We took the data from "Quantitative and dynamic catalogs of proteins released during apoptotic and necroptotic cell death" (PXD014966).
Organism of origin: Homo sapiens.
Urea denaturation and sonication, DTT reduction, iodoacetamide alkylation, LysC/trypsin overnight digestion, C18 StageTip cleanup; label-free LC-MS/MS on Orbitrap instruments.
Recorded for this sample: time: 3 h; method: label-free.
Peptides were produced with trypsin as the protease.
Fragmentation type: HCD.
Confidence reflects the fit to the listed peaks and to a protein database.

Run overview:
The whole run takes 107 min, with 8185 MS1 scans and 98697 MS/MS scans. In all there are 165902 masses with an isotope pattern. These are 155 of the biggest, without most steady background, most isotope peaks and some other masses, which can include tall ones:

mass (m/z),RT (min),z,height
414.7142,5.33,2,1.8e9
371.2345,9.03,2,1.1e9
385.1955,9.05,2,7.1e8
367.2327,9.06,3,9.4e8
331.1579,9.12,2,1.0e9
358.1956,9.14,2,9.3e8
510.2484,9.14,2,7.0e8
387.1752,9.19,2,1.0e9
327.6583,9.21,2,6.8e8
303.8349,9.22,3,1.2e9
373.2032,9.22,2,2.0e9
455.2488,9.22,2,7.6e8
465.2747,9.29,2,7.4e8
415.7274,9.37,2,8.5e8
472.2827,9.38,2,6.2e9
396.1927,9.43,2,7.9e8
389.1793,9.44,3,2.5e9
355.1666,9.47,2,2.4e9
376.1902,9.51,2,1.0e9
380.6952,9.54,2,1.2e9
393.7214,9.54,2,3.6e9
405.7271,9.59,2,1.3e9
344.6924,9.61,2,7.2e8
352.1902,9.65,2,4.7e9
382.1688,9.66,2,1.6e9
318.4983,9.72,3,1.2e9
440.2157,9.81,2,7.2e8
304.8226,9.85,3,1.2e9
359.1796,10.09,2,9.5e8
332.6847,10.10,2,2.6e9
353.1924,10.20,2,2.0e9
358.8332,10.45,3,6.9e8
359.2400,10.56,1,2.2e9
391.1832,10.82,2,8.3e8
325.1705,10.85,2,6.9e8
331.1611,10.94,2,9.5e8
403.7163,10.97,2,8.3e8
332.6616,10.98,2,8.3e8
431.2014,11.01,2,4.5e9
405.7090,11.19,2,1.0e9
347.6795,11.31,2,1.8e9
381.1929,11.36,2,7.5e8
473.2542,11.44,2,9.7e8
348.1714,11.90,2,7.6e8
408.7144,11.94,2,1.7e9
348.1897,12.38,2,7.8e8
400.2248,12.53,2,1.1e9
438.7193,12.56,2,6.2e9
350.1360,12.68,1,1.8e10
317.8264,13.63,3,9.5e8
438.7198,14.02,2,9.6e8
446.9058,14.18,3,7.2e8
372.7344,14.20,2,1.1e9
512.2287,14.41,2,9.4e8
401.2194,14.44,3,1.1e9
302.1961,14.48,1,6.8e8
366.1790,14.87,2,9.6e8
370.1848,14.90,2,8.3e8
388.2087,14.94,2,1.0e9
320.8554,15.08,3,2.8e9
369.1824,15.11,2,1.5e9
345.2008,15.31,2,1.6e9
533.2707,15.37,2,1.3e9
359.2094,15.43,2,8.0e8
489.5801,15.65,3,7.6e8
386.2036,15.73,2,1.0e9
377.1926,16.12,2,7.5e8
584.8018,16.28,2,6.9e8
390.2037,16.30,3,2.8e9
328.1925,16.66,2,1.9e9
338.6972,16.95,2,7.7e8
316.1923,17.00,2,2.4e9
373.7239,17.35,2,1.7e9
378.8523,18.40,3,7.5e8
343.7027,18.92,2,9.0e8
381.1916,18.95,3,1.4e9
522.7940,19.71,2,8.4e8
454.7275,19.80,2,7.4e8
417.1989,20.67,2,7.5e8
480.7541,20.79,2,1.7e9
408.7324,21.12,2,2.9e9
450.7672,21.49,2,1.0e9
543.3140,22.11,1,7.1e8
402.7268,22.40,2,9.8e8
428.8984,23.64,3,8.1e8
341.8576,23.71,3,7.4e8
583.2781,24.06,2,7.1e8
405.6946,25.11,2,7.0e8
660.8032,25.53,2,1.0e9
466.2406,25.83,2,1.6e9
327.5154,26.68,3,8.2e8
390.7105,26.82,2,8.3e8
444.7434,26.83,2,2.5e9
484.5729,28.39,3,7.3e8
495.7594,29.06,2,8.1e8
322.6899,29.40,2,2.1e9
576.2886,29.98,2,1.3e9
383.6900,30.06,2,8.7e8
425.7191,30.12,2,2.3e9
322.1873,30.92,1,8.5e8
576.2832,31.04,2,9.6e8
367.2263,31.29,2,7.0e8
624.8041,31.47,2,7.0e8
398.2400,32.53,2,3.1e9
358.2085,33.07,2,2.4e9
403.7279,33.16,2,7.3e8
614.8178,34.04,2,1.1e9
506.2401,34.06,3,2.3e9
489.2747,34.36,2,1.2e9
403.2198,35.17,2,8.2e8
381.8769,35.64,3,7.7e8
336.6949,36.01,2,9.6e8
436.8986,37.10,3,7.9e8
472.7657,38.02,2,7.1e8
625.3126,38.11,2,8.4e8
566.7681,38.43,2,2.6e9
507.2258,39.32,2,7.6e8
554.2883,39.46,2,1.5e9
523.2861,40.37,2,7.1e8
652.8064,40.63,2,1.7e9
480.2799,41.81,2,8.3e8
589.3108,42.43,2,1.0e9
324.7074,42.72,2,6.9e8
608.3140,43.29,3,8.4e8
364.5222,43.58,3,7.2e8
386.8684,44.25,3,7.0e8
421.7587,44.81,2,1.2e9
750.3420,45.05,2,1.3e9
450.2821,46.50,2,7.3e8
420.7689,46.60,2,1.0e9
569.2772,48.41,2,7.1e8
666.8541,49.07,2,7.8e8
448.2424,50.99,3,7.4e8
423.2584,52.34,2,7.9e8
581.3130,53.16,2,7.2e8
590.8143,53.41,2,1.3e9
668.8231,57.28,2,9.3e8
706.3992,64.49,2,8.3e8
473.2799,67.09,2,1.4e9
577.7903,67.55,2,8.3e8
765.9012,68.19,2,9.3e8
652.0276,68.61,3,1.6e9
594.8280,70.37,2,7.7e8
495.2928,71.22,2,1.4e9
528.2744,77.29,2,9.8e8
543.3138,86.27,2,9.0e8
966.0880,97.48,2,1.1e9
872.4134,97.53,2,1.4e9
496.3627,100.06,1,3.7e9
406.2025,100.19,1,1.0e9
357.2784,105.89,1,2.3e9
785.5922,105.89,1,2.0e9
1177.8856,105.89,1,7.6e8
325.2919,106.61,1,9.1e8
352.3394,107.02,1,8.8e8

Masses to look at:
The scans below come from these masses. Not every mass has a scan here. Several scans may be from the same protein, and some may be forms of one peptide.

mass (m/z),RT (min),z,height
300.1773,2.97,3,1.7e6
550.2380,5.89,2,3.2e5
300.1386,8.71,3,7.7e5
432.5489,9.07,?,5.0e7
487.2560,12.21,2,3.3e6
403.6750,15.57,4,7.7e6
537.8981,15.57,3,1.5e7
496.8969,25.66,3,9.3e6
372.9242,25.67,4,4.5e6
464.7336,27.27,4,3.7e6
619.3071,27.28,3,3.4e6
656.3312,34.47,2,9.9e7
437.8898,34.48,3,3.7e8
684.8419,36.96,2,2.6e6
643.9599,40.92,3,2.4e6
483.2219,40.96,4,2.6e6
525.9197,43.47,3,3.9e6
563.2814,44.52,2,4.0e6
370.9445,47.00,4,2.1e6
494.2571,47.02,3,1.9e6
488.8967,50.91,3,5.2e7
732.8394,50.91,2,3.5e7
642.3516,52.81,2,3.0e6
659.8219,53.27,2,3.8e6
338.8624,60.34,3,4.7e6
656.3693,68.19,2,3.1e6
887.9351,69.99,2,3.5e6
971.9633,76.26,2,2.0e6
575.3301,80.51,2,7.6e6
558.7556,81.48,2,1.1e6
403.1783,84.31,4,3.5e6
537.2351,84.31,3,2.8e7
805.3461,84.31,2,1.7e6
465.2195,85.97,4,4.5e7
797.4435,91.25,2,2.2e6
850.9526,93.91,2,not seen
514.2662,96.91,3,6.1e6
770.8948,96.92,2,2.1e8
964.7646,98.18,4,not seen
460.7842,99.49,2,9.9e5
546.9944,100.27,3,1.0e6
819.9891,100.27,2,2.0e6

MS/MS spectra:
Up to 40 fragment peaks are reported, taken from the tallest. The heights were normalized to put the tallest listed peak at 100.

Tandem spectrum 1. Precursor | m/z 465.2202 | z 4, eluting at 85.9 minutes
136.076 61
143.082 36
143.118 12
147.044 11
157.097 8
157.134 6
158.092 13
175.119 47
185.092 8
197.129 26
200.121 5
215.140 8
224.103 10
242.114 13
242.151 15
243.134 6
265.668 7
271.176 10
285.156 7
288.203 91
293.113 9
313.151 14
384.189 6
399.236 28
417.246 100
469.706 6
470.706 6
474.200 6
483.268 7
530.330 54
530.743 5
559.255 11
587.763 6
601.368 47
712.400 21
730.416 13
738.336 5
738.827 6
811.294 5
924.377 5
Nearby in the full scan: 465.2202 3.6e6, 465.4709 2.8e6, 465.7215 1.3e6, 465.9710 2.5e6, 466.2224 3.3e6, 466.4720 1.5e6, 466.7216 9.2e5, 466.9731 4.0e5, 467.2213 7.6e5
Peak annotations:
y(1) +R 175.12
y(2) +L 288.20
y(3) +E 417.25
y(4) +L 530.33
y(4)++ 265.67
y(5) +A 601.37
b(2) +AA 143.08
b(3) +V 242.15
y(1)-NH3 158.09
y(2)-NH3 271.18
y(3)-H2O 399.24
y(3)-H2O++ 200.12
int PS-CO 157.10
int PS 185.09
int VP 197.13
int LE-CO 215.14
int PSG-H2O 224.10
int PSG 242.11
int LE 243.13
int PSGA 313.15
Y immonium 136.08
ID: AAVPSGASTGIYEALELR, carrying an iron(III) ion in place of three protons (+52.911 Da) at an undetermined site
Est. probability: 40%
Also possible: other (confidence 60%)
Source protein: Alpha-enolase (ENO1, P06733) (or a close relative), if the peptide is right

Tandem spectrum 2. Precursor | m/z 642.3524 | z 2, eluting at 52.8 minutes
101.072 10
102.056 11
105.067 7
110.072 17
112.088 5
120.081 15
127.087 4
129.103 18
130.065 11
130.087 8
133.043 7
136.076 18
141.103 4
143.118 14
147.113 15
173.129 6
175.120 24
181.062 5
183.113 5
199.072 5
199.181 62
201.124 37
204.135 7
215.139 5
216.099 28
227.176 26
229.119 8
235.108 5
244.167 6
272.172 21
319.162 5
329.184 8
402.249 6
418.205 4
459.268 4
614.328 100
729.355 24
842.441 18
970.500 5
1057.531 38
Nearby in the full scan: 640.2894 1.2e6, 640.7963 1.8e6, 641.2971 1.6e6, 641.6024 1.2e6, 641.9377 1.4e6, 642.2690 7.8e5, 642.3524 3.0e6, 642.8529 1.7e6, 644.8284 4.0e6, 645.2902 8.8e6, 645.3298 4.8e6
Peak annotations:
y(1) +R 175.12
y(3) +NE 418.21
y(5) +PV 614.33
y(6) +D 729.36
y(7) +L 842.44
y(8) +Q 970.50
y(9) +S 1057.53
b(2) +II 227.18
a(2) 199.18
int IS-CO 173.13
int IS-H2O 183.11
int IS 201.12
int SQ 216.10
int LD 229.12
int ISQ 329.18
Q immonium 101.07
E immonium 102.06
R-NH3 immonium 112.09
ID: IISQLDPVNER
Est. probability: 99%
Also possible: none found
Source protein: ATP-dependent RNA helicase A (DHX9, Q08211)

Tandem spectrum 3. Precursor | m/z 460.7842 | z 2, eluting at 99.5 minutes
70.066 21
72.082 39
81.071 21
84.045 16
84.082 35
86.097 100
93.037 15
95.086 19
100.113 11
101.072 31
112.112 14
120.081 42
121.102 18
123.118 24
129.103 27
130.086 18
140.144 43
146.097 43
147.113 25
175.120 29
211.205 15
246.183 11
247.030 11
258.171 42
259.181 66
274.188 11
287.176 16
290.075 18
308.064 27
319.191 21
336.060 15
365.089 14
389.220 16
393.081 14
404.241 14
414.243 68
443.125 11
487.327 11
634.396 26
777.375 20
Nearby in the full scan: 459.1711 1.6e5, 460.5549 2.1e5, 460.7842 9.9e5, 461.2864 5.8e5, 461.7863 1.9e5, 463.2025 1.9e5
Peak annotations: none made
ID: no confident match

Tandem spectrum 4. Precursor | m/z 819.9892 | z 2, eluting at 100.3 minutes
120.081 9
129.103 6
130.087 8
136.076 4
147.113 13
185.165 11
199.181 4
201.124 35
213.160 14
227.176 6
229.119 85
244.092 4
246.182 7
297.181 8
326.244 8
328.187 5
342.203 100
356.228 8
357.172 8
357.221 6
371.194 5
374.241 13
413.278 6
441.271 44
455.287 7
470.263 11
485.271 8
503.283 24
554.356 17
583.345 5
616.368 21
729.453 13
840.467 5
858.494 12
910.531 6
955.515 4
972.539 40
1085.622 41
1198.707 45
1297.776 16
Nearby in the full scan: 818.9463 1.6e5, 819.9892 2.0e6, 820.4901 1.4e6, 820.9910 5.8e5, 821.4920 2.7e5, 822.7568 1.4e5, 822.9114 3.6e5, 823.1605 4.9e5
Peak annotations:
y(1) +K 147.11
y(2) +V 246.18
y(3) +Q 374.24
y(4) +E 503.28
y(5) +L 616.37
y(6) +I 729.45
y(7) +E 858.49
y(8) +N 972.54
y(9) +L 1085.62
y(10) +L 1198.71
y(11) +V 1297.78
b(2) +DL 229.12
b(3) +L 342.20
b(4) +V 441.27
b(5) +L 554.36
b(8) +LNE 910.53
y(1)-H2O 129.10
y(1)-NH3 130.09
y(3)-H2O 356.23
y(4)-H2O 485.27
y(8)-NH3 955.52
a(2) 201.12
a(4) 413.28
int LV-CO 185.17
int LL-CO 199.18
int LV 213.16
int LL 227.18
int NE 244.09
int LLV 326.24
int LEQ 371.19
int LLNE 470.26
ID: DLLVLLNEILEQVK
Est. probability: 99%
Also possible: none found
Source protein: Condensin complex subunit 3 (NCAPG, Q9BPX3)

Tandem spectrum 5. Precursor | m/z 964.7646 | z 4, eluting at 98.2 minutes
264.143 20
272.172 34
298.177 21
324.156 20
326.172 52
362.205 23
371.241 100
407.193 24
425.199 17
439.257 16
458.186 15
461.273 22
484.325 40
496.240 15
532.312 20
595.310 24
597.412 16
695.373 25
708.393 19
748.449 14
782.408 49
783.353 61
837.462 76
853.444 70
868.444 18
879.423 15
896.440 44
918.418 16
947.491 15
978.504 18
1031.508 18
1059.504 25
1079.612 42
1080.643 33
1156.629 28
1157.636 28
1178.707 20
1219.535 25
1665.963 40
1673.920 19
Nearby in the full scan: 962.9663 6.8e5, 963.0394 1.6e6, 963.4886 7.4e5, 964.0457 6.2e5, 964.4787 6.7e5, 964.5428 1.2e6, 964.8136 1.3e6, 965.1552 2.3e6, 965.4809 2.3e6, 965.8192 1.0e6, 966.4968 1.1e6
Peak annotations: none made
ID: not identified

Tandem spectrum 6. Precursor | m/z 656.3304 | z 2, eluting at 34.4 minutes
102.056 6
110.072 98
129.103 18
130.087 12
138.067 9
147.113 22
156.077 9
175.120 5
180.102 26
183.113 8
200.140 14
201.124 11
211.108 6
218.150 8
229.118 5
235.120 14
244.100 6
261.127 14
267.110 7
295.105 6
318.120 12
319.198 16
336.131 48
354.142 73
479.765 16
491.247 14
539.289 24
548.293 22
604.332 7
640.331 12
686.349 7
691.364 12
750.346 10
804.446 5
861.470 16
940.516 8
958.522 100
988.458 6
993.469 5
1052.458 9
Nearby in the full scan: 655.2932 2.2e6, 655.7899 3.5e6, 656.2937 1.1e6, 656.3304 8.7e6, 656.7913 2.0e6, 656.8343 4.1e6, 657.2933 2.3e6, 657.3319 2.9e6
Peak annotations:
y(1) +K 147.11
y(2) +A 218.15
y(3) +T 319.20
y(5) +GD 491.25
y(6) +I 604.33
y(7) +S 691.36
y(8) +L 804.45
y(9) +G 861.47
y(10) +P 958.52
y(10)++ 479.77
y(11)++ +H 548.29
b(3) +SEH 354.14
b(10) 993.47
y(1)-H2O 129.10
y(1)-NH3 130.09
y(2)-H2O 200.14
y(2)-NH3 201.12
y(10)-H2O 940.52
y(11)-H2O++ 539.29
b(3)-H2O 336.13
int HP 235.12
int EH 267.11
E immonium 102.06
H immonium 110.07
ID: SEHPGLSIGDTAK
Est. probability: 99%
Also possible: none found
Source protein: High mobility group protein B2 (HMGB2, P26583)

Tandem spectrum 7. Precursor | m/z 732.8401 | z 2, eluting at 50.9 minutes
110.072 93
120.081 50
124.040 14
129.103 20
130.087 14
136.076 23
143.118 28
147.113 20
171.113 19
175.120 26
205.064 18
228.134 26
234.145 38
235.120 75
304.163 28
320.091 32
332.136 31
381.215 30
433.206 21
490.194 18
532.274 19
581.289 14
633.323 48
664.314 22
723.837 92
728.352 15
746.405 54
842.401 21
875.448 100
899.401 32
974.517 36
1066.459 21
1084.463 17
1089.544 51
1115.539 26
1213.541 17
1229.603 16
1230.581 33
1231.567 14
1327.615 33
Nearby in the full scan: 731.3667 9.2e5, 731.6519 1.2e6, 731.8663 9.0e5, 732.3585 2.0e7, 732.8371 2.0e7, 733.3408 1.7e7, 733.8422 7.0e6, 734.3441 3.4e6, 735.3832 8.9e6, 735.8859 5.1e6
Peak annotations:
y(1) +K 147.11
y(2) +S 234.15
y(3) +F 381.22
y(5) +AE 581.29
y(6) +F 728.35
y(7) +N 842.40
y(10) +SSV 1115.54
y(11) +D 1230.58
y(12) +P 1327.62
y(12)++ 664.31
b(2) +HP 235.12
b(10) 1084.46
y(1)-H2O 129.10
y(1)-NH3 130.09
b(3)-H2O 332.14
b(10)-H2O 1066.46
b(11)-H2O 1213.54
prec-H2O++ 723.84
H immonium 110.07
F immonium 120.08
ID: HPDSSVNFAEFSK
Est. probability: 99%
Also possible: none found
Source protein: High mobility group protein B2 (HMGB2, P26583)
Another precursor seems to contribute: VAGM[+15.9949]DVELTVEER (2+, m/z 732.36): b(2) 171.11, y(1) 175.12, b(3) 228.13, y(2) 304.16, y(3) 433.21, b(5) 490.19, y(4) 532.27, y(5) 633.32, y(6) 746.41, y(7) 875.45, y(8) 974.52, y(9) 1089.54

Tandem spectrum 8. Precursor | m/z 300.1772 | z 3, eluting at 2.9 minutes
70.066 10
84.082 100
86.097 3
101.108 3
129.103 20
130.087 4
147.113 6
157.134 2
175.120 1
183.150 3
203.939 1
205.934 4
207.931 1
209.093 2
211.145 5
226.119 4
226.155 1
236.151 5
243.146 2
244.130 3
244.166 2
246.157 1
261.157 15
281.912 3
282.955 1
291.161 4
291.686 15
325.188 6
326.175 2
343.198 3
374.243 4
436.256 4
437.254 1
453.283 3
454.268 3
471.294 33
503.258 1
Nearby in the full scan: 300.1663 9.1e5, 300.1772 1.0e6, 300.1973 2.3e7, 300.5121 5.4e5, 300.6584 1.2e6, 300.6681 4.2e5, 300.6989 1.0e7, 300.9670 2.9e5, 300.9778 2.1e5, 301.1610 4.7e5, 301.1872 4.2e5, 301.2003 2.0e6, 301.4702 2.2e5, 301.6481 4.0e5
Peak annotations:
y(1) +K 147.11
y(2) +P 244.17
b(2)++ +KK 129.10
y(1)-NH3 130.09
y(2)-H2O 226.16
a(1) 101.11
P immonium 70.07
K-NH3 immonium 84.08
ID: KKDPNAPK selected as M+1
Est. probability: 40%
Also possible: other (confidence 60%)
Source protein: High mobility group protein B2 (HMGB2, P26583) (or a close relative), if the peptide is right

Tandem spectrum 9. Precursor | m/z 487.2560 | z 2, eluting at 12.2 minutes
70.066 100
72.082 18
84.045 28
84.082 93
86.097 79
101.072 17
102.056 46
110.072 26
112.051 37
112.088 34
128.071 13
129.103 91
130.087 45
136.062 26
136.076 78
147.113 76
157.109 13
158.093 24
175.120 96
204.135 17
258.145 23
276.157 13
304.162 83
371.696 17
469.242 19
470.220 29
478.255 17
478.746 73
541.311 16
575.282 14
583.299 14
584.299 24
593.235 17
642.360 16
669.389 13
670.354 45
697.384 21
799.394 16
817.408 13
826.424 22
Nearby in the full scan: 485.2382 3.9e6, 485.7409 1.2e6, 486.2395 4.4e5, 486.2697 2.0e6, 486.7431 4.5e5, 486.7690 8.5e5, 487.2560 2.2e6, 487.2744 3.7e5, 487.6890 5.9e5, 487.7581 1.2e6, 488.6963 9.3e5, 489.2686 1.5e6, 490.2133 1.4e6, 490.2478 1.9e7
Peak annotations:
y(1) +R 175.12
y(2) +E 304.16
y(5) +AAE 575.28
y(7) +LE 817.41
b(5) 541.31
b(6) +E 670.35
b(7) +E 799.39
y(1)-H2O 157.11
y(1)-NH3 158.09
a(6) 642.36
prec-H2O++ 478.26
prec-NH3++ 478.75
E-H2O immonium 84.05
L/I immonium 86.10
E immonium 102.06
R-NH3 immonium 112.09
ID: RLEAAEER
Est. probability: 99%
Also possible: none found
Source protein: Stathmin-3 (STMN3, Q9NZ72) (or a close relative)

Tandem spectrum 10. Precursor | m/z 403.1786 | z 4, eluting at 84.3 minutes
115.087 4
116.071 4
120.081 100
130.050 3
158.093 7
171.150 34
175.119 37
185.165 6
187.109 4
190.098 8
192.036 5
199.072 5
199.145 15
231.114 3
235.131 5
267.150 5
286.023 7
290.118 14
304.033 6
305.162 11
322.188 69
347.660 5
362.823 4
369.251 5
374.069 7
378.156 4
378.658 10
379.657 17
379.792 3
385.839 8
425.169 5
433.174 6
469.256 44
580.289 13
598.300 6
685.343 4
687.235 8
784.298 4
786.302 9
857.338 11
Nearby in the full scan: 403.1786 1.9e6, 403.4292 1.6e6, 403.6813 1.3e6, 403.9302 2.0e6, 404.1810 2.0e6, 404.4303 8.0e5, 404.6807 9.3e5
Peak annotations:
y(1) +R 175.12
y(2) +F 322.19
y(3) +F 469.26
y(3)++ 235.13
y(4) +E 598.30
b(2) +VV 199.15
b(4) +IG 369.25
y(1)-NH3 158.09
y(2)-NH3 305.16
y(4)-H2O 580.29
a(2) 171.15
F immonium 120.08
ID: VVIGM[+15.9949]DVAASEFFR + an iron(III) ion in place of three protons (+52.911 Da) (site open)
Est. probability: 90%
Also possible: none found
Source protein: Alpha-enolase (ENO1, P06733)

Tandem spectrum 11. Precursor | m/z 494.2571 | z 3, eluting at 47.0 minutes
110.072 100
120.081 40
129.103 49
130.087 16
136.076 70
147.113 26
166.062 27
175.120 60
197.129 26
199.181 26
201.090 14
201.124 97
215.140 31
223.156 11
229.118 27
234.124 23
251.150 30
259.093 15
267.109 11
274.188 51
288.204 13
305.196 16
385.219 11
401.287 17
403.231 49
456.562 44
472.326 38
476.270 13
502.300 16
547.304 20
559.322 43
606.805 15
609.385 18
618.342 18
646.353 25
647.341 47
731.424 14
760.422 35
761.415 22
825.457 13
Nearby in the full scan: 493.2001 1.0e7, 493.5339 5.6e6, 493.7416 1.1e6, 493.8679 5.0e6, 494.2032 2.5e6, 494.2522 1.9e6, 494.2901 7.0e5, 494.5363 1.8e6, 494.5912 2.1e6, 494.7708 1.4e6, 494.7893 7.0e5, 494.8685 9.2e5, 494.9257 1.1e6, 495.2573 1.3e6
Peak annotations:
y(1) +R 175.12
y(2) +L 288.20
y(3) +L 401.29
y(4) +A 472.33
y(5) +H 609.39
y(5)++ 305.20
y(7) +SE 825.46
y(11)+++ 456.56
b(2) +IH 251.15
y(10)-H2O++ 606.81
a(2) 223.16
H immonium 110.07
F immonium 120.08
ID: IHEEFSEHALLR
Est. probability: 99%
Also possible: none found
Source protein: Exosome complex exonuclease RRP44 (DIS3, Q9Y2L1)

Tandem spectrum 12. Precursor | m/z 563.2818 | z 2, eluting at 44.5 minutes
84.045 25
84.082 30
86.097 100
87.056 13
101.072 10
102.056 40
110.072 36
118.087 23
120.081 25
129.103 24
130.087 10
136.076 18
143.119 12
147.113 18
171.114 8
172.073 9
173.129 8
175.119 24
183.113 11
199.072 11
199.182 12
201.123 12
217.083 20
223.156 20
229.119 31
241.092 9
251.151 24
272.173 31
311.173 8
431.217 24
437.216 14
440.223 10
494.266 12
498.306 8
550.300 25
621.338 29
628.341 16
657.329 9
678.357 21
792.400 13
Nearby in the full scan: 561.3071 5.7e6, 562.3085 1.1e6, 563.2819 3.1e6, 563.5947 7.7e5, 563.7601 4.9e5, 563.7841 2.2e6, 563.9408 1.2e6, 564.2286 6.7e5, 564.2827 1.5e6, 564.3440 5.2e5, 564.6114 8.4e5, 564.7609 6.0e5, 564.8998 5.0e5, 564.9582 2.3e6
Peak annotations:
y(1) +V 118.09
b(2) +HI 251.15
b(4) +AD 437.22
b(5) +L 550.30
b(6) +A 621.34
b(6)++ 311.17
b(7) +G 678.36
b(8) +N 792.40
b(9)++ +S 440.22
y(2)-H2O 229.12
b(9)-H2O++ 431.22
a(2) 223.16
int GN 172.07
int SE-H2O 199.07
int SE 217.08
E-H2O immonium 84.05
L/I immonium 86.10
N immonium 87.06
E immonium 102.06
H immonium 110.07
ID: HIADLAGNSEV
Est. probability: 99%
Also possible: none found
Source protein: Alpha-enolase (ENO1, P06733)

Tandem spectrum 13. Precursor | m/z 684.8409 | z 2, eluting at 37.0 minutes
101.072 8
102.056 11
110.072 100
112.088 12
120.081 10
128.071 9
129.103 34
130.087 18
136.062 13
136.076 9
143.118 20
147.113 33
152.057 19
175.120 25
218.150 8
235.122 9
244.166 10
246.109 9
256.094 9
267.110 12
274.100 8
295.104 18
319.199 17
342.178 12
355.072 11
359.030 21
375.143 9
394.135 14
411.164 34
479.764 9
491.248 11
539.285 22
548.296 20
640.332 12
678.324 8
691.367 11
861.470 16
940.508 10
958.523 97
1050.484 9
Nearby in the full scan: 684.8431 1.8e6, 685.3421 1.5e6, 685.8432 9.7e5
Relative to scan 6, the neutral mass is about 57.02 Da heavier. The peaks in common include scan 6's y(2), y(3), y(5), y(7), y(9), y(10), y(10)++ and y(11)++. Shifted by that mass: scan 6's b(3) to 411.16, b(10) to 1050.48.
Peak annotations:
y(1) +K 147.11
y(2) +A 218.15
y(3) +T 319.20
y(5) +GD 491.25
y(7) +SI 691.37
y(9) +GL 861.47
y(10) +P 958.52
y(10)++ 479.76
y(11)++ +H 548.30
b(3) +[+57.0215]-SEH 411.16
b(6) +PGL 678.32
b(10) 1050.48
y(1)-H2O 129.10
y(1)-NH3 130.09
y(10)-H2O 940.51
y(11)-H2O++ 539.29
b(2)-H2O 256.09
a(2) 246.11
int HP 235.12
int EH 267.11
E immonium 102.06
H immonium 110.07
ID: [+57.0215]-SEHPGLSIGDTAK
Est. probability: 70%
Also possible: other (confidence 30%)
Source protein: High mobility group protein B2 (HMGB2, P26583), if the peptide is right

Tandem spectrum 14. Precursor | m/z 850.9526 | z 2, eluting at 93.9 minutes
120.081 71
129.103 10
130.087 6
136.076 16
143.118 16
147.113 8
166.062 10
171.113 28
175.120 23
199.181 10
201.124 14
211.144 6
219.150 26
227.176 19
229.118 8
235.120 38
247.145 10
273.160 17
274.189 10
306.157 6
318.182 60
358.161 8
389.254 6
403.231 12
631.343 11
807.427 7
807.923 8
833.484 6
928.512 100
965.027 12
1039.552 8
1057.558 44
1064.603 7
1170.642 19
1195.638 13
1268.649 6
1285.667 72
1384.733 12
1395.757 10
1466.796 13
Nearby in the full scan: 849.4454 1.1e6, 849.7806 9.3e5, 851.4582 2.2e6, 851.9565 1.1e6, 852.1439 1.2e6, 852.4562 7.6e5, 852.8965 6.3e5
Peak annotations:
y(1) +R 175.12
y(9) 1064.60
y(10) +M 1195.64
y(12) +SI 1395.76
y(13) +A 1466.80
b(2) +PH 235.12
b(3) +A 306.16
F immonium 120.08
ID: PHASIMFC[+57.0215]TVGVLLR
Est. probability: 90%
Also possible: none found
Source protein: ATP-dependent RNA helicase A (DHX9, Q08211)

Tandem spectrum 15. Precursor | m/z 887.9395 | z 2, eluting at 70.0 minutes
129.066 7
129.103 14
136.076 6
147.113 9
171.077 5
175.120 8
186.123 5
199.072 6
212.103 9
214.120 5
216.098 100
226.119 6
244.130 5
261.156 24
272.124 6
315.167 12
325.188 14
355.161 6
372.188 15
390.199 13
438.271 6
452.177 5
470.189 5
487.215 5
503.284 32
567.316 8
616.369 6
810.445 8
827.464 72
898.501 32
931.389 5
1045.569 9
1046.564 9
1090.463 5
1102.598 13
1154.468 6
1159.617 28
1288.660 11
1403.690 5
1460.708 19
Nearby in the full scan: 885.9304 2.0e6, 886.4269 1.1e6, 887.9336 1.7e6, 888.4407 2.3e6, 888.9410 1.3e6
Peak annotations:
y(1) +K 147.11
y(2) +N 261.16
y(3) +E 390.20
y(4) +L 503.28
y(5) +I 616.37
y(7) +PN 827.46
y(8) +A 898.50
y(9) +F 1045.57
y(10) +G 1102.60
y(11) +G 1159.62
y(12) +E 1288.66
y(13) +D 1403.69
y(14) +G 1460.71
b(2) +TN 216.10
b(3) +V 315.17
b(4) +G 372.19
b(5) +D 487.22
y(1)-H2O 129.10
y(2)-NH3 244.13
y(7)-NH3 810.45
b(2)-NH3 199.07
b(4)-NH3 355.16
b(5)-NH3 470.19
b(10)-NH3 931.39
int NV-CO 186.12
int PN 212.10
int NV 214.12
int VGD 272.12
int PNI 325.19
int PNIL 438.27
int PNILE 567.32
y(9) iso1 1046.56
ID: TNVGDEGGFAPNILENK
Est. probability: 90%
Also possible: none found
Source protein: Alpha-enolase (ENO1, P06733)

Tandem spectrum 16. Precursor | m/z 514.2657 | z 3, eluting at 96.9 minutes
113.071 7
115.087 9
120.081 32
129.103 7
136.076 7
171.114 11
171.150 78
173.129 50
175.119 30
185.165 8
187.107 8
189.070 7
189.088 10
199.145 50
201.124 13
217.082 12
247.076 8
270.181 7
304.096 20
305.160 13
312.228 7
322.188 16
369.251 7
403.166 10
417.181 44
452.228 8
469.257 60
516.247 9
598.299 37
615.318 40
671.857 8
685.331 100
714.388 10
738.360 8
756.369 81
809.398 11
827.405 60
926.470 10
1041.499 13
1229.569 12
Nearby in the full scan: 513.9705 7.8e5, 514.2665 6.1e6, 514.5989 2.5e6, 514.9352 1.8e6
Compared with scan 10, the neutral mass is about 68.91 Da lighter. Recurring here: scan 10's b(2), b(4), y(1), y(2), y(3) and y(4).
Peak annotations:
y(1) +R 175.12
y(2) +F 322.19
y(3) +F 469.26
y(4) +E 598.30
y(5) +S 685.33
y(6) +A 756.37
y(7) +A 827.41
y(8) +V 926.47
y(9) +D 1041.50
y(11) +GM 1229.57
b(2) +VV 199.15
b(3) +I 312.23
b(4) +G 369.25
b(6) +MD 615.32
b(7) +V 714.39
y(2)-NH3 305.16
y(3)-NH3 452.23
y(6)-H2O 738.36
y(7)-H2O 809.40
a(2) 171.15
int IG 171.11
int GM 189.07
int SE-CO 189.09
int SE 217.08
int MD 247.08
int VIG 270.18
int GMD 304.10
int GMDV 403.17
int IGMD 417.18
F immonium 120.08
ID: VVIGMDVAASEFFR
Est. probability: 99%
Also possible: none found
Source protein: Alpha-enolase (ENO1, P06733)

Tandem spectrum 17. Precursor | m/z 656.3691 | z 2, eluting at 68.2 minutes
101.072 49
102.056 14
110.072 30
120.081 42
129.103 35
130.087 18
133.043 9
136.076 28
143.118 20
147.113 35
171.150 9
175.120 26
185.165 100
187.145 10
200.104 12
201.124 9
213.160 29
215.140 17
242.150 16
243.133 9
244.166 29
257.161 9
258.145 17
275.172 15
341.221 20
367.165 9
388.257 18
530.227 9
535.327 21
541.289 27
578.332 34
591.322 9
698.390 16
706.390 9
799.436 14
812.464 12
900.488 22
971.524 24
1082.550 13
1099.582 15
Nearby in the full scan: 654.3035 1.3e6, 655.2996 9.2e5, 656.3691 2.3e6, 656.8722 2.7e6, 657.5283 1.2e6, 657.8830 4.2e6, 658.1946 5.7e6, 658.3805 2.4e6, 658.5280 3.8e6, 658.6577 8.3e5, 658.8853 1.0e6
Peak annotations:
y(1) +K 147.11
y(2) +Q 275.17
y(3) +L 388.26
y(4) +F 535.33
y(5) +Y 698.39
y(6) +T 799.44
y(7) +T 900.49
y(8) +A 971.52
y(9) +Q 1099.58
b(2) +VI 213.16
b(3) +Q 341.22
y(1)-H2O 129.10
y(1)-NH3 130.09
y(2)-H2O 257.16
y(2)-NH3 258.15
y(9)-NH3 1082.55
y(9)-H2O++ 541.29
a(2) 185.17
int QA 200.10
int IQ 242.15
Q immonium 101.07
F immonium 120.08
Y immonium 136.08
ID: VIQATTYFLQK
Est. probability: 99%
Also possible: none found
Source protein: Protein farnesyltransferase subunit beta (FNTB, P49356)

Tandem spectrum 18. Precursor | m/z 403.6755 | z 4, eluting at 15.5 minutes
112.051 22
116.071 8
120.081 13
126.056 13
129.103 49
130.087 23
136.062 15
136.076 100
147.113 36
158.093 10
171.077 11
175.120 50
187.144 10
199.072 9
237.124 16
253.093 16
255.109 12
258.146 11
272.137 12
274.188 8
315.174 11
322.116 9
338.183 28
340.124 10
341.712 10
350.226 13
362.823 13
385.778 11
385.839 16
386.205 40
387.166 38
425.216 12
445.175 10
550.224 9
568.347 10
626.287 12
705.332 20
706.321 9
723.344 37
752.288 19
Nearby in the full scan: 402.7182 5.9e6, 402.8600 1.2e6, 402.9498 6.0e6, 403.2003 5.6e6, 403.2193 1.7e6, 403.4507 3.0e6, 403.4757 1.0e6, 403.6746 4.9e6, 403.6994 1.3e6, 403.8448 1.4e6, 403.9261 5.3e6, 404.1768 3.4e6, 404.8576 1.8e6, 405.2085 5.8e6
Peak annotations:
y(1) +R 175.12
y(2) +Y 338.18
y(3) +S 425.22
y(6) +SGG 626.29
y(7) +P 723.34
b(2) +DR 272.14
b(3) +D 387.17
b(4) +Y 550.22
b(6) +SD 752.29
b(7)++ +H 445.18
y(1)-NH3 158.09
y(7)-H2O 705.33
y(7)-NH3 706.32
b(2)-NH3 255.11
int DH 253.09
int SDH-H2O 322.12
int SDH 340.12
Y immonium 136.08
ID: DRDYSDHPSGGSYR
Est. probability: 99%
Also possible: none found
Source protein: RNA-binding motif protein, X chromosome (RBMX, P38159) (or a close relative)

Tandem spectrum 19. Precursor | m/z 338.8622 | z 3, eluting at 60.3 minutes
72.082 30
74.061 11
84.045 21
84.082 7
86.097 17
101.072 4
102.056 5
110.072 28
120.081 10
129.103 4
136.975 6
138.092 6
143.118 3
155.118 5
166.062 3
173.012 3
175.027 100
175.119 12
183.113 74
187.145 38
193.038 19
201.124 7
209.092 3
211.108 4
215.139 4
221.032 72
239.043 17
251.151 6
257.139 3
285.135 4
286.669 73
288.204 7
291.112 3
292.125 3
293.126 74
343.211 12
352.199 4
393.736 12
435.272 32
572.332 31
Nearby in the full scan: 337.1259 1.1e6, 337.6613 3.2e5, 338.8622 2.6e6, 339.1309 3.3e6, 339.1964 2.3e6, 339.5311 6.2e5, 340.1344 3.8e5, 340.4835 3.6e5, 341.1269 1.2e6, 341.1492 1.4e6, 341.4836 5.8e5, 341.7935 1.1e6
Peak annotations:
y(1) +R 175.12
y(2) +L 288.20
y(3) +F 435.27
y(4) +H 572.33
y(4)++ 286.67
y(5)++ +L 343.21
y(6)++ +T 393.74
b(2)-H2O 211.11
a(1) 102.06
a(2) 201.12
int TLH 352.20
V immonium 72.08
T immonium 74.06
E-H2O immonium 84.05
L/I immonium 86.10
H immonium 110.07
F immonium 120.08
ID: EVTLHFLR
Est. probability: 99%
Also possible: none found
Source protein: Tyrosine-protein phosphatase non-receptor type 7 (PTPN7, P35236)

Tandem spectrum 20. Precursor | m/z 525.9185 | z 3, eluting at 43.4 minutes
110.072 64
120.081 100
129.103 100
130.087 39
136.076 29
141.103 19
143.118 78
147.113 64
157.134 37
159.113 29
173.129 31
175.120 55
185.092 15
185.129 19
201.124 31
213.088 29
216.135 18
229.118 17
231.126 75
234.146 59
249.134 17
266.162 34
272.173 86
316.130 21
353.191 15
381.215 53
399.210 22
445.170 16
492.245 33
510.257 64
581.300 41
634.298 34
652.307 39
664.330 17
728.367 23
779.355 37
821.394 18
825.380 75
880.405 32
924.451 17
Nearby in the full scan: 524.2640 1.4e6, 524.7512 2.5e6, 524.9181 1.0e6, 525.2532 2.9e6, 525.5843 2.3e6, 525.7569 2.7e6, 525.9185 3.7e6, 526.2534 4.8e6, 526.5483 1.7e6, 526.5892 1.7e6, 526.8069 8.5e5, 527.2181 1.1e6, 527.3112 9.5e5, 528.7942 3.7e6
Compared with scan 7, this peptide measures about 111.07 Da heavier. The peaks in common include scan 7's y(1), y(2), y(3), y(5) and y(6).
Peak annotations:
y(1) +K 147.11
y(2) +S 234.15
y(3) +F 381.22
y(4) +E 510.26
y(5) +A 581.30
y(6) +F 728.37
y(7) +N[-17.0265] 825.38
y(8) +V 924.45
b(2) +KH 266.16
b(6) 652.31
y(1)-H2O 129.10
y(1)-NH3 130.09
y(2)-H2O 216.14
y(4)-H2O 492.25
b(2)-NH3 249.13
b(6)-H2O 634.30
int PD-CO 185.09
int PD 213.09
int N[-17.0265]FA 316.13
int N[-17.0265]FAE 445.17
H immonium 110.07
F immonium 120.08
ID: KHPDSSVN[-17.0265]FAEFSK
Est. probability: 75%
Also possible: other (confidence 25%)
Source protein: High mobility group protein B2 (HMGB2, P26583), if the peptide is right

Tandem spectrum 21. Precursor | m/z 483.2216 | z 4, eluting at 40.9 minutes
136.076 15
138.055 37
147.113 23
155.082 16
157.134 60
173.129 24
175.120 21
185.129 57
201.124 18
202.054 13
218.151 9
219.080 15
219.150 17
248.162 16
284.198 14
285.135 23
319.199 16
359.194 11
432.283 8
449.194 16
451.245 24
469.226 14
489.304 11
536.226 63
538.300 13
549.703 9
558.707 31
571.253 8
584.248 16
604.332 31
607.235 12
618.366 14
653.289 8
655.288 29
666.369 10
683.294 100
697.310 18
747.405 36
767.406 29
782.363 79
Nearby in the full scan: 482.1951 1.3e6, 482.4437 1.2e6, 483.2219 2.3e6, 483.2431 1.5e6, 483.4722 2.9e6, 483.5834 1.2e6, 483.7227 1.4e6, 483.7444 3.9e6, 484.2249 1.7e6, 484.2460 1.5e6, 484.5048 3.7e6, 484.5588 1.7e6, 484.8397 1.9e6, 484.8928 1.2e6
Peak annotations:
y(1) +K 147.11
y(2) +T 248.16
y(4) +LQ 489.30
y(5) +D 604.33
b(2) +FH 285.14
b(9)++ 558.71
b(10)++ +P 607.24
y(3)-NH3 359.19
b(9)-H2O++ 549.70
ID: FHM[+15.9949]DSETHDPIDLQTK
Est. probability: 90%
Also possible: none found
Source protein: Exosome complex exonuclease RRP44 (DIS3, Q9Y2L1)

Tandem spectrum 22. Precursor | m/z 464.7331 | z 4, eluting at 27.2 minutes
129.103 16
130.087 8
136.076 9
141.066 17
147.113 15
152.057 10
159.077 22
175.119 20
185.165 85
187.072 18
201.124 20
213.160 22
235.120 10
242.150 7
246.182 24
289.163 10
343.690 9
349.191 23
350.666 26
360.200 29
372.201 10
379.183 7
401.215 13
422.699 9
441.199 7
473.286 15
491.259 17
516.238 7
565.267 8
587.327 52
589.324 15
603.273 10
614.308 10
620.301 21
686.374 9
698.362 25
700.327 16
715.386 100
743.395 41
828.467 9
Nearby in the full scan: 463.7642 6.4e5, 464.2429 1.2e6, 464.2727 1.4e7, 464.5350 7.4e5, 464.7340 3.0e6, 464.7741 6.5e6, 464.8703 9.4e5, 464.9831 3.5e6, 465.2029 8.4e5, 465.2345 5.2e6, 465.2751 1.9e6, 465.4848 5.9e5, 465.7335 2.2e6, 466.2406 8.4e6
Peak annotations:
y(1) +R 175.12
y(4) +STQ 491.26
y(5) +E 620.30
y(6)++ +H 379.18
y(7)++ +S 422.70
y(10)++ +VAD 565.27
b(2) +PH 235.12
b(5) +LEH 614.31
y(5)-NH3 603.27
ID: PHLEHLVADSHESTQR
Est. probability: 90%
Also possible: none found
Source protein: Proteasome activator complex subunit 4 (PSME4, Q14997)

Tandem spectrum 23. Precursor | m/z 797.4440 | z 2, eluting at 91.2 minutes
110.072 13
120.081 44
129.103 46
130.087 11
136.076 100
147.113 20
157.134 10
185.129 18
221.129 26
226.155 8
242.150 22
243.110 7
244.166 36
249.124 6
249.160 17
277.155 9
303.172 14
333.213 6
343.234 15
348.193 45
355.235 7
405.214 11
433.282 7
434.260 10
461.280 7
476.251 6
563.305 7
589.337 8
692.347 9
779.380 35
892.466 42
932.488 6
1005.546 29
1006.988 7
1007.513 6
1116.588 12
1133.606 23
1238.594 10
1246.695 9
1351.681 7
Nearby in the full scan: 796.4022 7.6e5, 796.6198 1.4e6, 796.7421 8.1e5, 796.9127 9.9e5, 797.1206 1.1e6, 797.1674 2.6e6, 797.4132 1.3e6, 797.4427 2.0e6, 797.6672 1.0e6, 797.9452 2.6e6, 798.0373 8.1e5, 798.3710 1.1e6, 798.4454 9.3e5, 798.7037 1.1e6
Peak annotations:
y(1) +K 147.11
y(3) +SV 333.21
y(4) +T 434.26
y(5) +E 563.31
y(6) +E 692.35
y(7) +S 779.38
y(8) +L 892.47
y(9) +I 1005.55
y(10) +Q 1133.61
y(11) +L 1246.70
b(2) +LA 185.13
b(3) +Y 348.19
b(4) +L 461.28
b(5) +Q 589.34
y(1)-H2O 129.10
y(1)-NH3 130.09
y(10)-NH3 1116.59
a(2) 157.13
a(4) 433.28
int LQ 242.15
int YL-CO 249.16
int YL 277.16
int LQI 355.24
int YLQ 405.21
int AYLQ 476.25
Y immonium 136.08
ID: LAYLQILSEETSVK
Est. probability: 99%
Also possible: none found
Source protein: Interferon-induced, double-stranded RNA-activated protein kinase (EIF2AK2, P19525)

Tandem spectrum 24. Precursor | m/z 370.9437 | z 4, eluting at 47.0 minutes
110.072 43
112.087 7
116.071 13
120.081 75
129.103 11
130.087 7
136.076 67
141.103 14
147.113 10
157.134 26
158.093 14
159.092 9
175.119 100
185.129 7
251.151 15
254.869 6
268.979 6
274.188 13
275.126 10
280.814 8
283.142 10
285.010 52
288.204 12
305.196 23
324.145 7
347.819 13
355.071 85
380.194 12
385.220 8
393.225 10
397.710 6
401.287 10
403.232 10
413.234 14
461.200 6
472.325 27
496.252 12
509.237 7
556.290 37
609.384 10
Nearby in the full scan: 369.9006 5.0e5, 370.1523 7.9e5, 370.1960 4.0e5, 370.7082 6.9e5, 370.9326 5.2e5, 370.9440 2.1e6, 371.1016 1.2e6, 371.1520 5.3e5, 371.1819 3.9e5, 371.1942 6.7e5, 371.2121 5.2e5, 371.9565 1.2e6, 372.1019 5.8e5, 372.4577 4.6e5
Same neutral mass as scan 11, in a different charge state and at about the same time. Shared peaks include scan 11's b(2), y(1), y(2), y(3), y(4), y(5) and y(5)++.
Peak annotations:
y(1) +R 175.12
y(2) +L 288.20
y(3) +L 401.29
y(4) +A 472.33
y(5) +H 609.38
y(5)++ 305.20
y(7)++ +SE 413.23
b(2) +IH 251.15
b(3) +E 380.19
b(4) +E 509.24
y(1)-NH3 158.09
int AL-CO 157.13
int AL 185.13
H immonium 110.07
R-NH3 immonium 112.09
F immonium 120.08
ID: IHEEFSEHALLR
Est. probability: 99%
Also possible: none found
Source protein: Exosome complex exonuclease RRP44 (DIS3, Q9Y2L1)

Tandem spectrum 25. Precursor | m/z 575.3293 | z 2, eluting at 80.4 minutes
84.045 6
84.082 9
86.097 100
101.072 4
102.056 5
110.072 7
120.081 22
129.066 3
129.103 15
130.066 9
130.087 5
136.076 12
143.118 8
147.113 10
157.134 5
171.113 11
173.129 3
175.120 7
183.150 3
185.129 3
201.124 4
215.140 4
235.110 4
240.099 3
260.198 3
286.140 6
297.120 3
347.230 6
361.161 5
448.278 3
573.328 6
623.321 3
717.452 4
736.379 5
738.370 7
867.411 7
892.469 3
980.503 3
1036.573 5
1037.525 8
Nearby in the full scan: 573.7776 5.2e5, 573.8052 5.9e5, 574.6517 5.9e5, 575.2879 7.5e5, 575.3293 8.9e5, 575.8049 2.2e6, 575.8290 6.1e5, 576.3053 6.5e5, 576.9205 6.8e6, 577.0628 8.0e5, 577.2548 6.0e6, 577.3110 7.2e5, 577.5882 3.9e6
Peak annotations:
y(1) +K 147.11
y(2) +L 260.20
y(3) +S 347.23
y(4) +T 448.28
y(7) +GLV 717.45
y(10) +GDF 1036.57
b(2) +IG 171.11
b(3) +D 286.14
y(1)-H2O 129.10
y(1)-NH3 130.09
a(2) 143.12
int VT-CO 173.13
int VT 201.12
K-NH3 immonium 84.08
L/I immonium 86.10
F immonium 120.08
ID: IGDFGLVTSLK
Est. probability: 99%
Also possible: none found
Source protein: Interferon-induced, double-stranded RNA-activated protein kinase (EIF2AK2, P19525)

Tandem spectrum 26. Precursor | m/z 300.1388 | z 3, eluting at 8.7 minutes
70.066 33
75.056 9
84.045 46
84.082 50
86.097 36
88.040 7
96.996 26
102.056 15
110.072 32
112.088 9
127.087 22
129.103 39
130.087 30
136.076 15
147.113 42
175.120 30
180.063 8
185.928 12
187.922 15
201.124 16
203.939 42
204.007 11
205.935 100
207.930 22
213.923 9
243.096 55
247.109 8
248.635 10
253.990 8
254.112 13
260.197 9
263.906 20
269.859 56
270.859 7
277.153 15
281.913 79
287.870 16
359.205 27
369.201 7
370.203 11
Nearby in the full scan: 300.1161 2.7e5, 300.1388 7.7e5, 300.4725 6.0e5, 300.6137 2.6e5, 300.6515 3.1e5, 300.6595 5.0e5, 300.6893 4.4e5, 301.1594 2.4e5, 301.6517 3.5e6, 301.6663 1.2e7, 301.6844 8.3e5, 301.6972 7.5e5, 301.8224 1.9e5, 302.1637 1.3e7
Peak annotations:
y(1) +R 175.12
y(3) +PS 359.21
y(4)++ +H 248.64
P immonium 70.07
D immonium 88.04
H immonium 110.07
R-NH3 immonium 112.09
ID: ADTDHPSR
Est. probability: 90%
Also possible: none found
Source protein: Serine/threonine-protein kinase PAK 4 (PAK4, O96013)

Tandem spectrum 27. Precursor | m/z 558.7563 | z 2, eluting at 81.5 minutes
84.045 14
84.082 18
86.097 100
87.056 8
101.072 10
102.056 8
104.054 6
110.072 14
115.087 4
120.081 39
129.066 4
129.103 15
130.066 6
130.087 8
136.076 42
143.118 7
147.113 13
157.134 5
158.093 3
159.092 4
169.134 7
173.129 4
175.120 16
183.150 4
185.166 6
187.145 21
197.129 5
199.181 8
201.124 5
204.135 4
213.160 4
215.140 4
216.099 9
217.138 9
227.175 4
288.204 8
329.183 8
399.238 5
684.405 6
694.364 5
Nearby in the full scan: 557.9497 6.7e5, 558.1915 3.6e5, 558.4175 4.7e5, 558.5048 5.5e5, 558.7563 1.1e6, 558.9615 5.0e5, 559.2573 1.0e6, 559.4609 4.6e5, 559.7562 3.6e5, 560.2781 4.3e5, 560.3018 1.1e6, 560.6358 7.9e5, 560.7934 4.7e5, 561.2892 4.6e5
Peak annotations: none made
ID: no confident match

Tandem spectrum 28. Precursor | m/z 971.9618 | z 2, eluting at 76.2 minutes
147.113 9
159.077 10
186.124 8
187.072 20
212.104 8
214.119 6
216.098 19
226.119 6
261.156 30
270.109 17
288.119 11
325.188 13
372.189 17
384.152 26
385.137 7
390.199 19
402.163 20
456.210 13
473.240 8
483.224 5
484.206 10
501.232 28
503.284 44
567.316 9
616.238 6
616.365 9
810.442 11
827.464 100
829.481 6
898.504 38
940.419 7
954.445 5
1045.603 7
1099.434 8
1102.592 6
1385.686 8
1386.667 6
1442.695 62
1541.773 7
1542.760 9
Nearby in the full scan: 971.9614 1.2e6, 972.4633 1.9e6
Against scan 15, the neutral mass is about 168.04 Da heavier. Recurring here: scan 15's y(1), y(2), y(3), y(4), y(5), y(7), y(8) and y(10).
Peak annotations:
y(1) +K 147.11
y(2) +N 261.16
y(3) +E 390.20
y(4) +L 503.28
y(5) +I 616.37
y(7) +PN 827.46
y(8) +A 898.50
y(10) +GF 1102.59
y(14) 1442.70
y(15) +V 1541.77
b(2) +DA 187.07
b(3) +T 288.12
b(4) +N 402.16
b(5) +V 501.23
y(3)-H2O 372.19
y(7)-NH3 810.44
b(3)-H2O 270.11
b(4)-H2O 384.15
b(4)-NH3 385.14
b(5)-H2O 483.22
b(5)-NH3 484.21
b(12)-NH3 1099.43
a(2) 159.08
a(5) 473.24
int NV-CO 186.12
int PN 212.10
int NV 214.12
int TN 216.10
int PNI 325.19
int PNILE 567.32
ID: DATNVGD[-18.0106]EGGFAPNILENK
Est. probability: 70%
Also possible: DATNVGDE[-18.0106]GGFAPNILENK (confidence 20%)
Source protein: Alpha-enolase (ENO1, P06733)

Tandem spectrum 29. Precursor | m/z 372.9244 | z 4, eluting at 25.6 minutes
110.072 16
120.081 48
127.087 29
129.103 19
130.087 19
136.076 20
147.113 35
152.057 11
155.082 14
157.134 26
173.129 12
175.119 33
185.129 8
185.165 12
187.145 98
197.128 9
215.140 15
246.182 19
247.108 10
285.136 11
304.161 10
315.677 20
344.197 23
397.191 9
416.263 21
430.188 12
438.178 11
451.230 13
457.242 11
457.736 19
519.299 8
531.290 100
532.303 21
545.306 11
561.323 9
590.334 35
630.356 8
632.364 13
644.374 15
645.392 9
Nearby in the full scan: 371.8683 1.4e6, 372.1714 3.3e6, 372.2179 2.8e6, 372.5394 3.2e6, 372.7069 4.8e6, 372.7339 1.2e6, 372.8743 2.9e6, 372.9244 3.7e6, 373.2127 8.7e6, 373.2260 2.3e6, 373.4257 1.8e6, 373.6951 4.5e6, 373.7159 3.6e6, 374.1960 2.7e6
Peak annotations:
y(1) +R 175.12
y(6)++ 397.19
b(2) +HF 285.14
b(3)-H2O 430.19
H immonium 110.07
F immonium 120.08
Y immonium 136.08
ID: HFYTFTNEHHR
Est. probability: 90%
Also possible: none found
Source protein: Exosome complex exonuclease RRP44 (DIS3, Q9Y2L1)

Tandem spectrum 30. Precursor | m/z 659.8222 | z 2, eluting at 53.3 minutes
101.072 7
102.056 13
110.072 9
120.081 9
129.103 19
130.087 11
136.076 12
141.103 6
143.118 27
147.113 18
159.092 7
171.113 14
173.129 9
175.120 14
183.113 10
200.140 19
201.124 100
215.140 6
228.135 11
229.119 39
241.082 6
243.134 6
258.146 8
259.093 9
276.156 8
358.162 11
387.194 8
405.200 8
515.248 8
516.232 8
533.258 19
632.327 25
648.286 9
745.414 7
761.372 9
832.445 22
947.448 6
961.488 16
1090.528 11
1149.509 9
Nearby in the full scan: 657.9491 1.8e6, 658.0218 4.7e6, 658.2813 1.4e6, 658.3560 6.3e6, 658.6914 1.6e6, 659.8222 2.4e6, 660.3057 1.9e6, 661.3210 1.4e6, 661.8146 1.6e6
Peak annotations:
y(1) +K 147.11
y(2) +E 276.16
y(3) +E 405.20
y(4) +Q 533.26
y(5) +V 632.33
y(6) +I 745.41
y(7) +S 832.45
y(8) +E 961.49
y(9) +E 1090.53
b(2) +DL 229.12
b(3) +E 358.16
y(1)-H2O 129.10
y(1)-NH3 130.09
y(2)-H2O 258.15
y(4)-H2O 515.25
y(4)-NH3 516.23
a(2) 201.12
int VQ-CO 200.14
int LE-CO 215.14
int VQ 228.14
int EE-H2O 241.08
int LE 243.13
int EE 259.09
Q immonium 101.07
E immonium 102.06
ID: DLEESIVQEEK
Est. probability: 99%
Also possible: none found
Source protein: TBC1 domain family member 2B (TBC1D2B, Q9UPU7)

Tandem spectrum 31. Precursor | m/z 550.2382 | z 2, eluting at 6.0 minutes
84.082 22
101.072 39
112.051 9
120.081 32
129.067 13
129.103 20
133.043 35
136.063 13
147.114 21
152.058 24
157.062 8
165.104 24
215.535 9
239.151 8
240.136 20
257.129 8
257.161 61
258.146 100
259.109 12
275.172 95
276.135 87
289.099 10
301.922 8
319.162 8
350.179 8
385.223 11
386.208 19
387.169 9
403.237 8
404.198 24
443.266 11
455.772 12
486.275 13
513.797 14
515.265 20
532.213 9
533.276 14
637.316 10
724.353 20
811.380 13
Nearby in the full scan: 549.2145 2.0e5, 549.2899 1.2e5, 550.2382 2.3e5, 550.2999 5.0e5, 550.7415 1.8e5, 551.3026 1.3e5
Peak annotations:
y(1) +K 147.11
y(7) 637.32
y(7)++ 319.16
y(8) +S 724.35
y(9) +S 811.38
b(2) +GA 129.07
b(3) +C[+57.0215] 289.10
y(1)-H2O 129.10
a(2) 101.07
K-NH3 immonium 84.08
C(cam) immonium 133.04
ID: GAC[+57.0215]SSSGATSSK
Est. probability: 90%
Also possible: none found
Source protein: DNA/RNA-binding protein KIN17 (KIN, O60870)

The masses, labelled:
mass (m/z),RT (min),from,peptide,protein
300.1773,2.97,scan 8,KKDPNAPK selected as M+1 (only a guess),"HMGB2 (or a close relative), if the peptide is right"
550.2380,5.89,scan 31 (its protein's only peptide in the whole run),GAC[+57.0215]SSSGATSSK,KIN (rests on one peptide)
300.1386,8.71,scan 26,ADTDHPSR,PAK4
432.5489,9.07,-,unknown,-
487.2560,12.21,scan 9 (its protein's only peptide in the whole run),RLEAAEER,STMN3 (or a close relative) (rests on one peptide)
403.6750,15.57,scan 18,DRDYSDHPSGGSYR,RBMX (or a close relative)
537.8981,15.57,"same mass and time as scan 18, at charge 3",DRDYSDHPSGGSYR,RBMX (or a close relative)
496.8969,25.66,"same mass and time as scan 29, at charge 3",HFYTFTNEHHR,DIS3
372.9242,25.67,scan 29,HFYTFTNEHHR,DIS3
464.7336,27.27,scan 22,PHLEHLVADSHESTQR,PSME4
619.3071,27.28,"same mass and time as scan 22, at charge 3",PHLEHLVADSHESTQR,PSME4
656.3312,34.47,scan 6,SEHPGLSIGDTAK,HMGB2
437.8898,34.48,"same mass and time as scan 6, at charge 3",SEHPGLSIGDTAK,HMGB2
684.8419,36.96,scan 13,[+57.0215]-SEHPGLSIGDTAK (uncertain),"HMGB2, if the peptide is right"
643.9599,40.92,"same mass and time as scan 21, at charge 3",FHM[+15.9949]DSETHDPIDLQTK,DIS3
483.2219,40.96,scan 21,FHM[+15.9949]DSETHDPIDLQTK,DIS3
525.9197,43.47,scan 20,KHPDSSVN[-17.0265]FAEFSK (uncertain),"HMGB2, if the peptide is right"
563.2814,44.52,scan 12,HIADLAGNSEV,ENO1
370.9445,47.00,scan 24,IHEEFSEHALLR,DIS3
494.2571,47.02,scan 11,IHEEFSEHALLR,DIS3
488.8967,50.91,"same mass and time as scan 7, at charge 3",HPDSSVNFAEFSK,HMGB2
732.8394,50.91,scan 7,HPDSSVNFAEFSK,HMGB2
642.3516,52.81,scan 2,IISQLDPVNER,DHX9
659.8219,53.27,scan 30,DLEESIVQEEK,TBC1D2B
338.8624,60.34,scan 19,EVTLHFLR,PTPN7
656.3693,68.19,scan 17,VIQATTYFLQK,FNTB
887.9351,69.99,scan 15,TNVGDEGGFAPNILENK,ENO1
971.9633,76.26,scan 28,DATNVGD[-18.0106]EGGFAPNILENK (site uncertain),ENO1
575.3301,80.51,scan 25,IGDFGLVTSLK,EIF2AK2
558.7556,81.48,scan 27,unknown,-
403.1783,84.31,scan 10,VVIGM[+15.9949]DVAASEFFR with an iron(III) ion in place of three protons (+52.911 Da) (unlocalised),ENO1
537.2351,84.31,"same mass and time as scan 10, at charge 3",VVIGM[+15.9949]DVAASEFFR with an iron(III) ion in place of three protons (+52.911 Da); the site is not settled,ENO1
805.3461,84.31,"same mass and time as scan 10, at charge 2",VVIGM[+15.9949]DVAASEFFR with an iron(III) ion in place of three protons (+52.911 Da) (unlocalised),ENO1
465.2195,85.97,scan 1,"AAVPSGASTGIYEALELR and an iron(III) ion in place of three protons (+52.911 Da), position not fixed by the fragments (only a guess)","ENO1 (or a close relative), if the peptide is right"
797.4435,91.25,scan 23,LAYLQILSEETSVK,EIF2AK2
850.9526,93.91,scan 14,PHASIMFC[+57.0215]TVGVLLR,DHX9
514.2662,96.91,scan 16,VVIGMDVAASEFFR,ENO1
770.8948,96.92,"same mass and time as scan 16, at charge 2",VVIGMDVAASEFFR,ENO1
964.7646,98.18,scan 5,unknown,-
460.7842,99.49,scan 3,unknown,-
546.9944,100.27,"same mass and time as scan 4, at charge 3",DLLVLLNEILEQVK,NCAPG
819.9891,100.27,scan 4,DLLVLLNEILEQVK,NCAPG

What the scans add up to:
- Scans 2 and 14: 2 peptides of ATP-dependent RNA helicase A (DHX9, Q08211). These scans cover residues 482-496 and 1120-1130 of its 1270 residues.
- Scans 6 and 7: 2 peptides of High mobility group protein B2 (HMGB2, P26583). These scans cover residues 31-43 and 115-127 of its 209 residues. Scans 8, 13 and 20 may belong here too.
- Scans 10, 12, 15, 16 and 28: 4 peptides of Alpha-enolase (ENO1, P06733). These scans cover residues 133-143, 203-221 and 240-253 of its 434 residues. Scan 1 may belong here too.
- Scans 11, 21, 24 and 29: 3 peptides of Exosome complex exonuclease RRP44 (DIS3, Q9Y2L1). These scans cover residues 119-129, 639-654 and 678-689 of its 958 residues.
- Scans 23 and 25: 2 peptides of Interferon-induced, double-stranded RNA-activated protein kinase (EIF2AK2, P19525). These scans cover residues 160-173 and 430-440 of its 551 residues.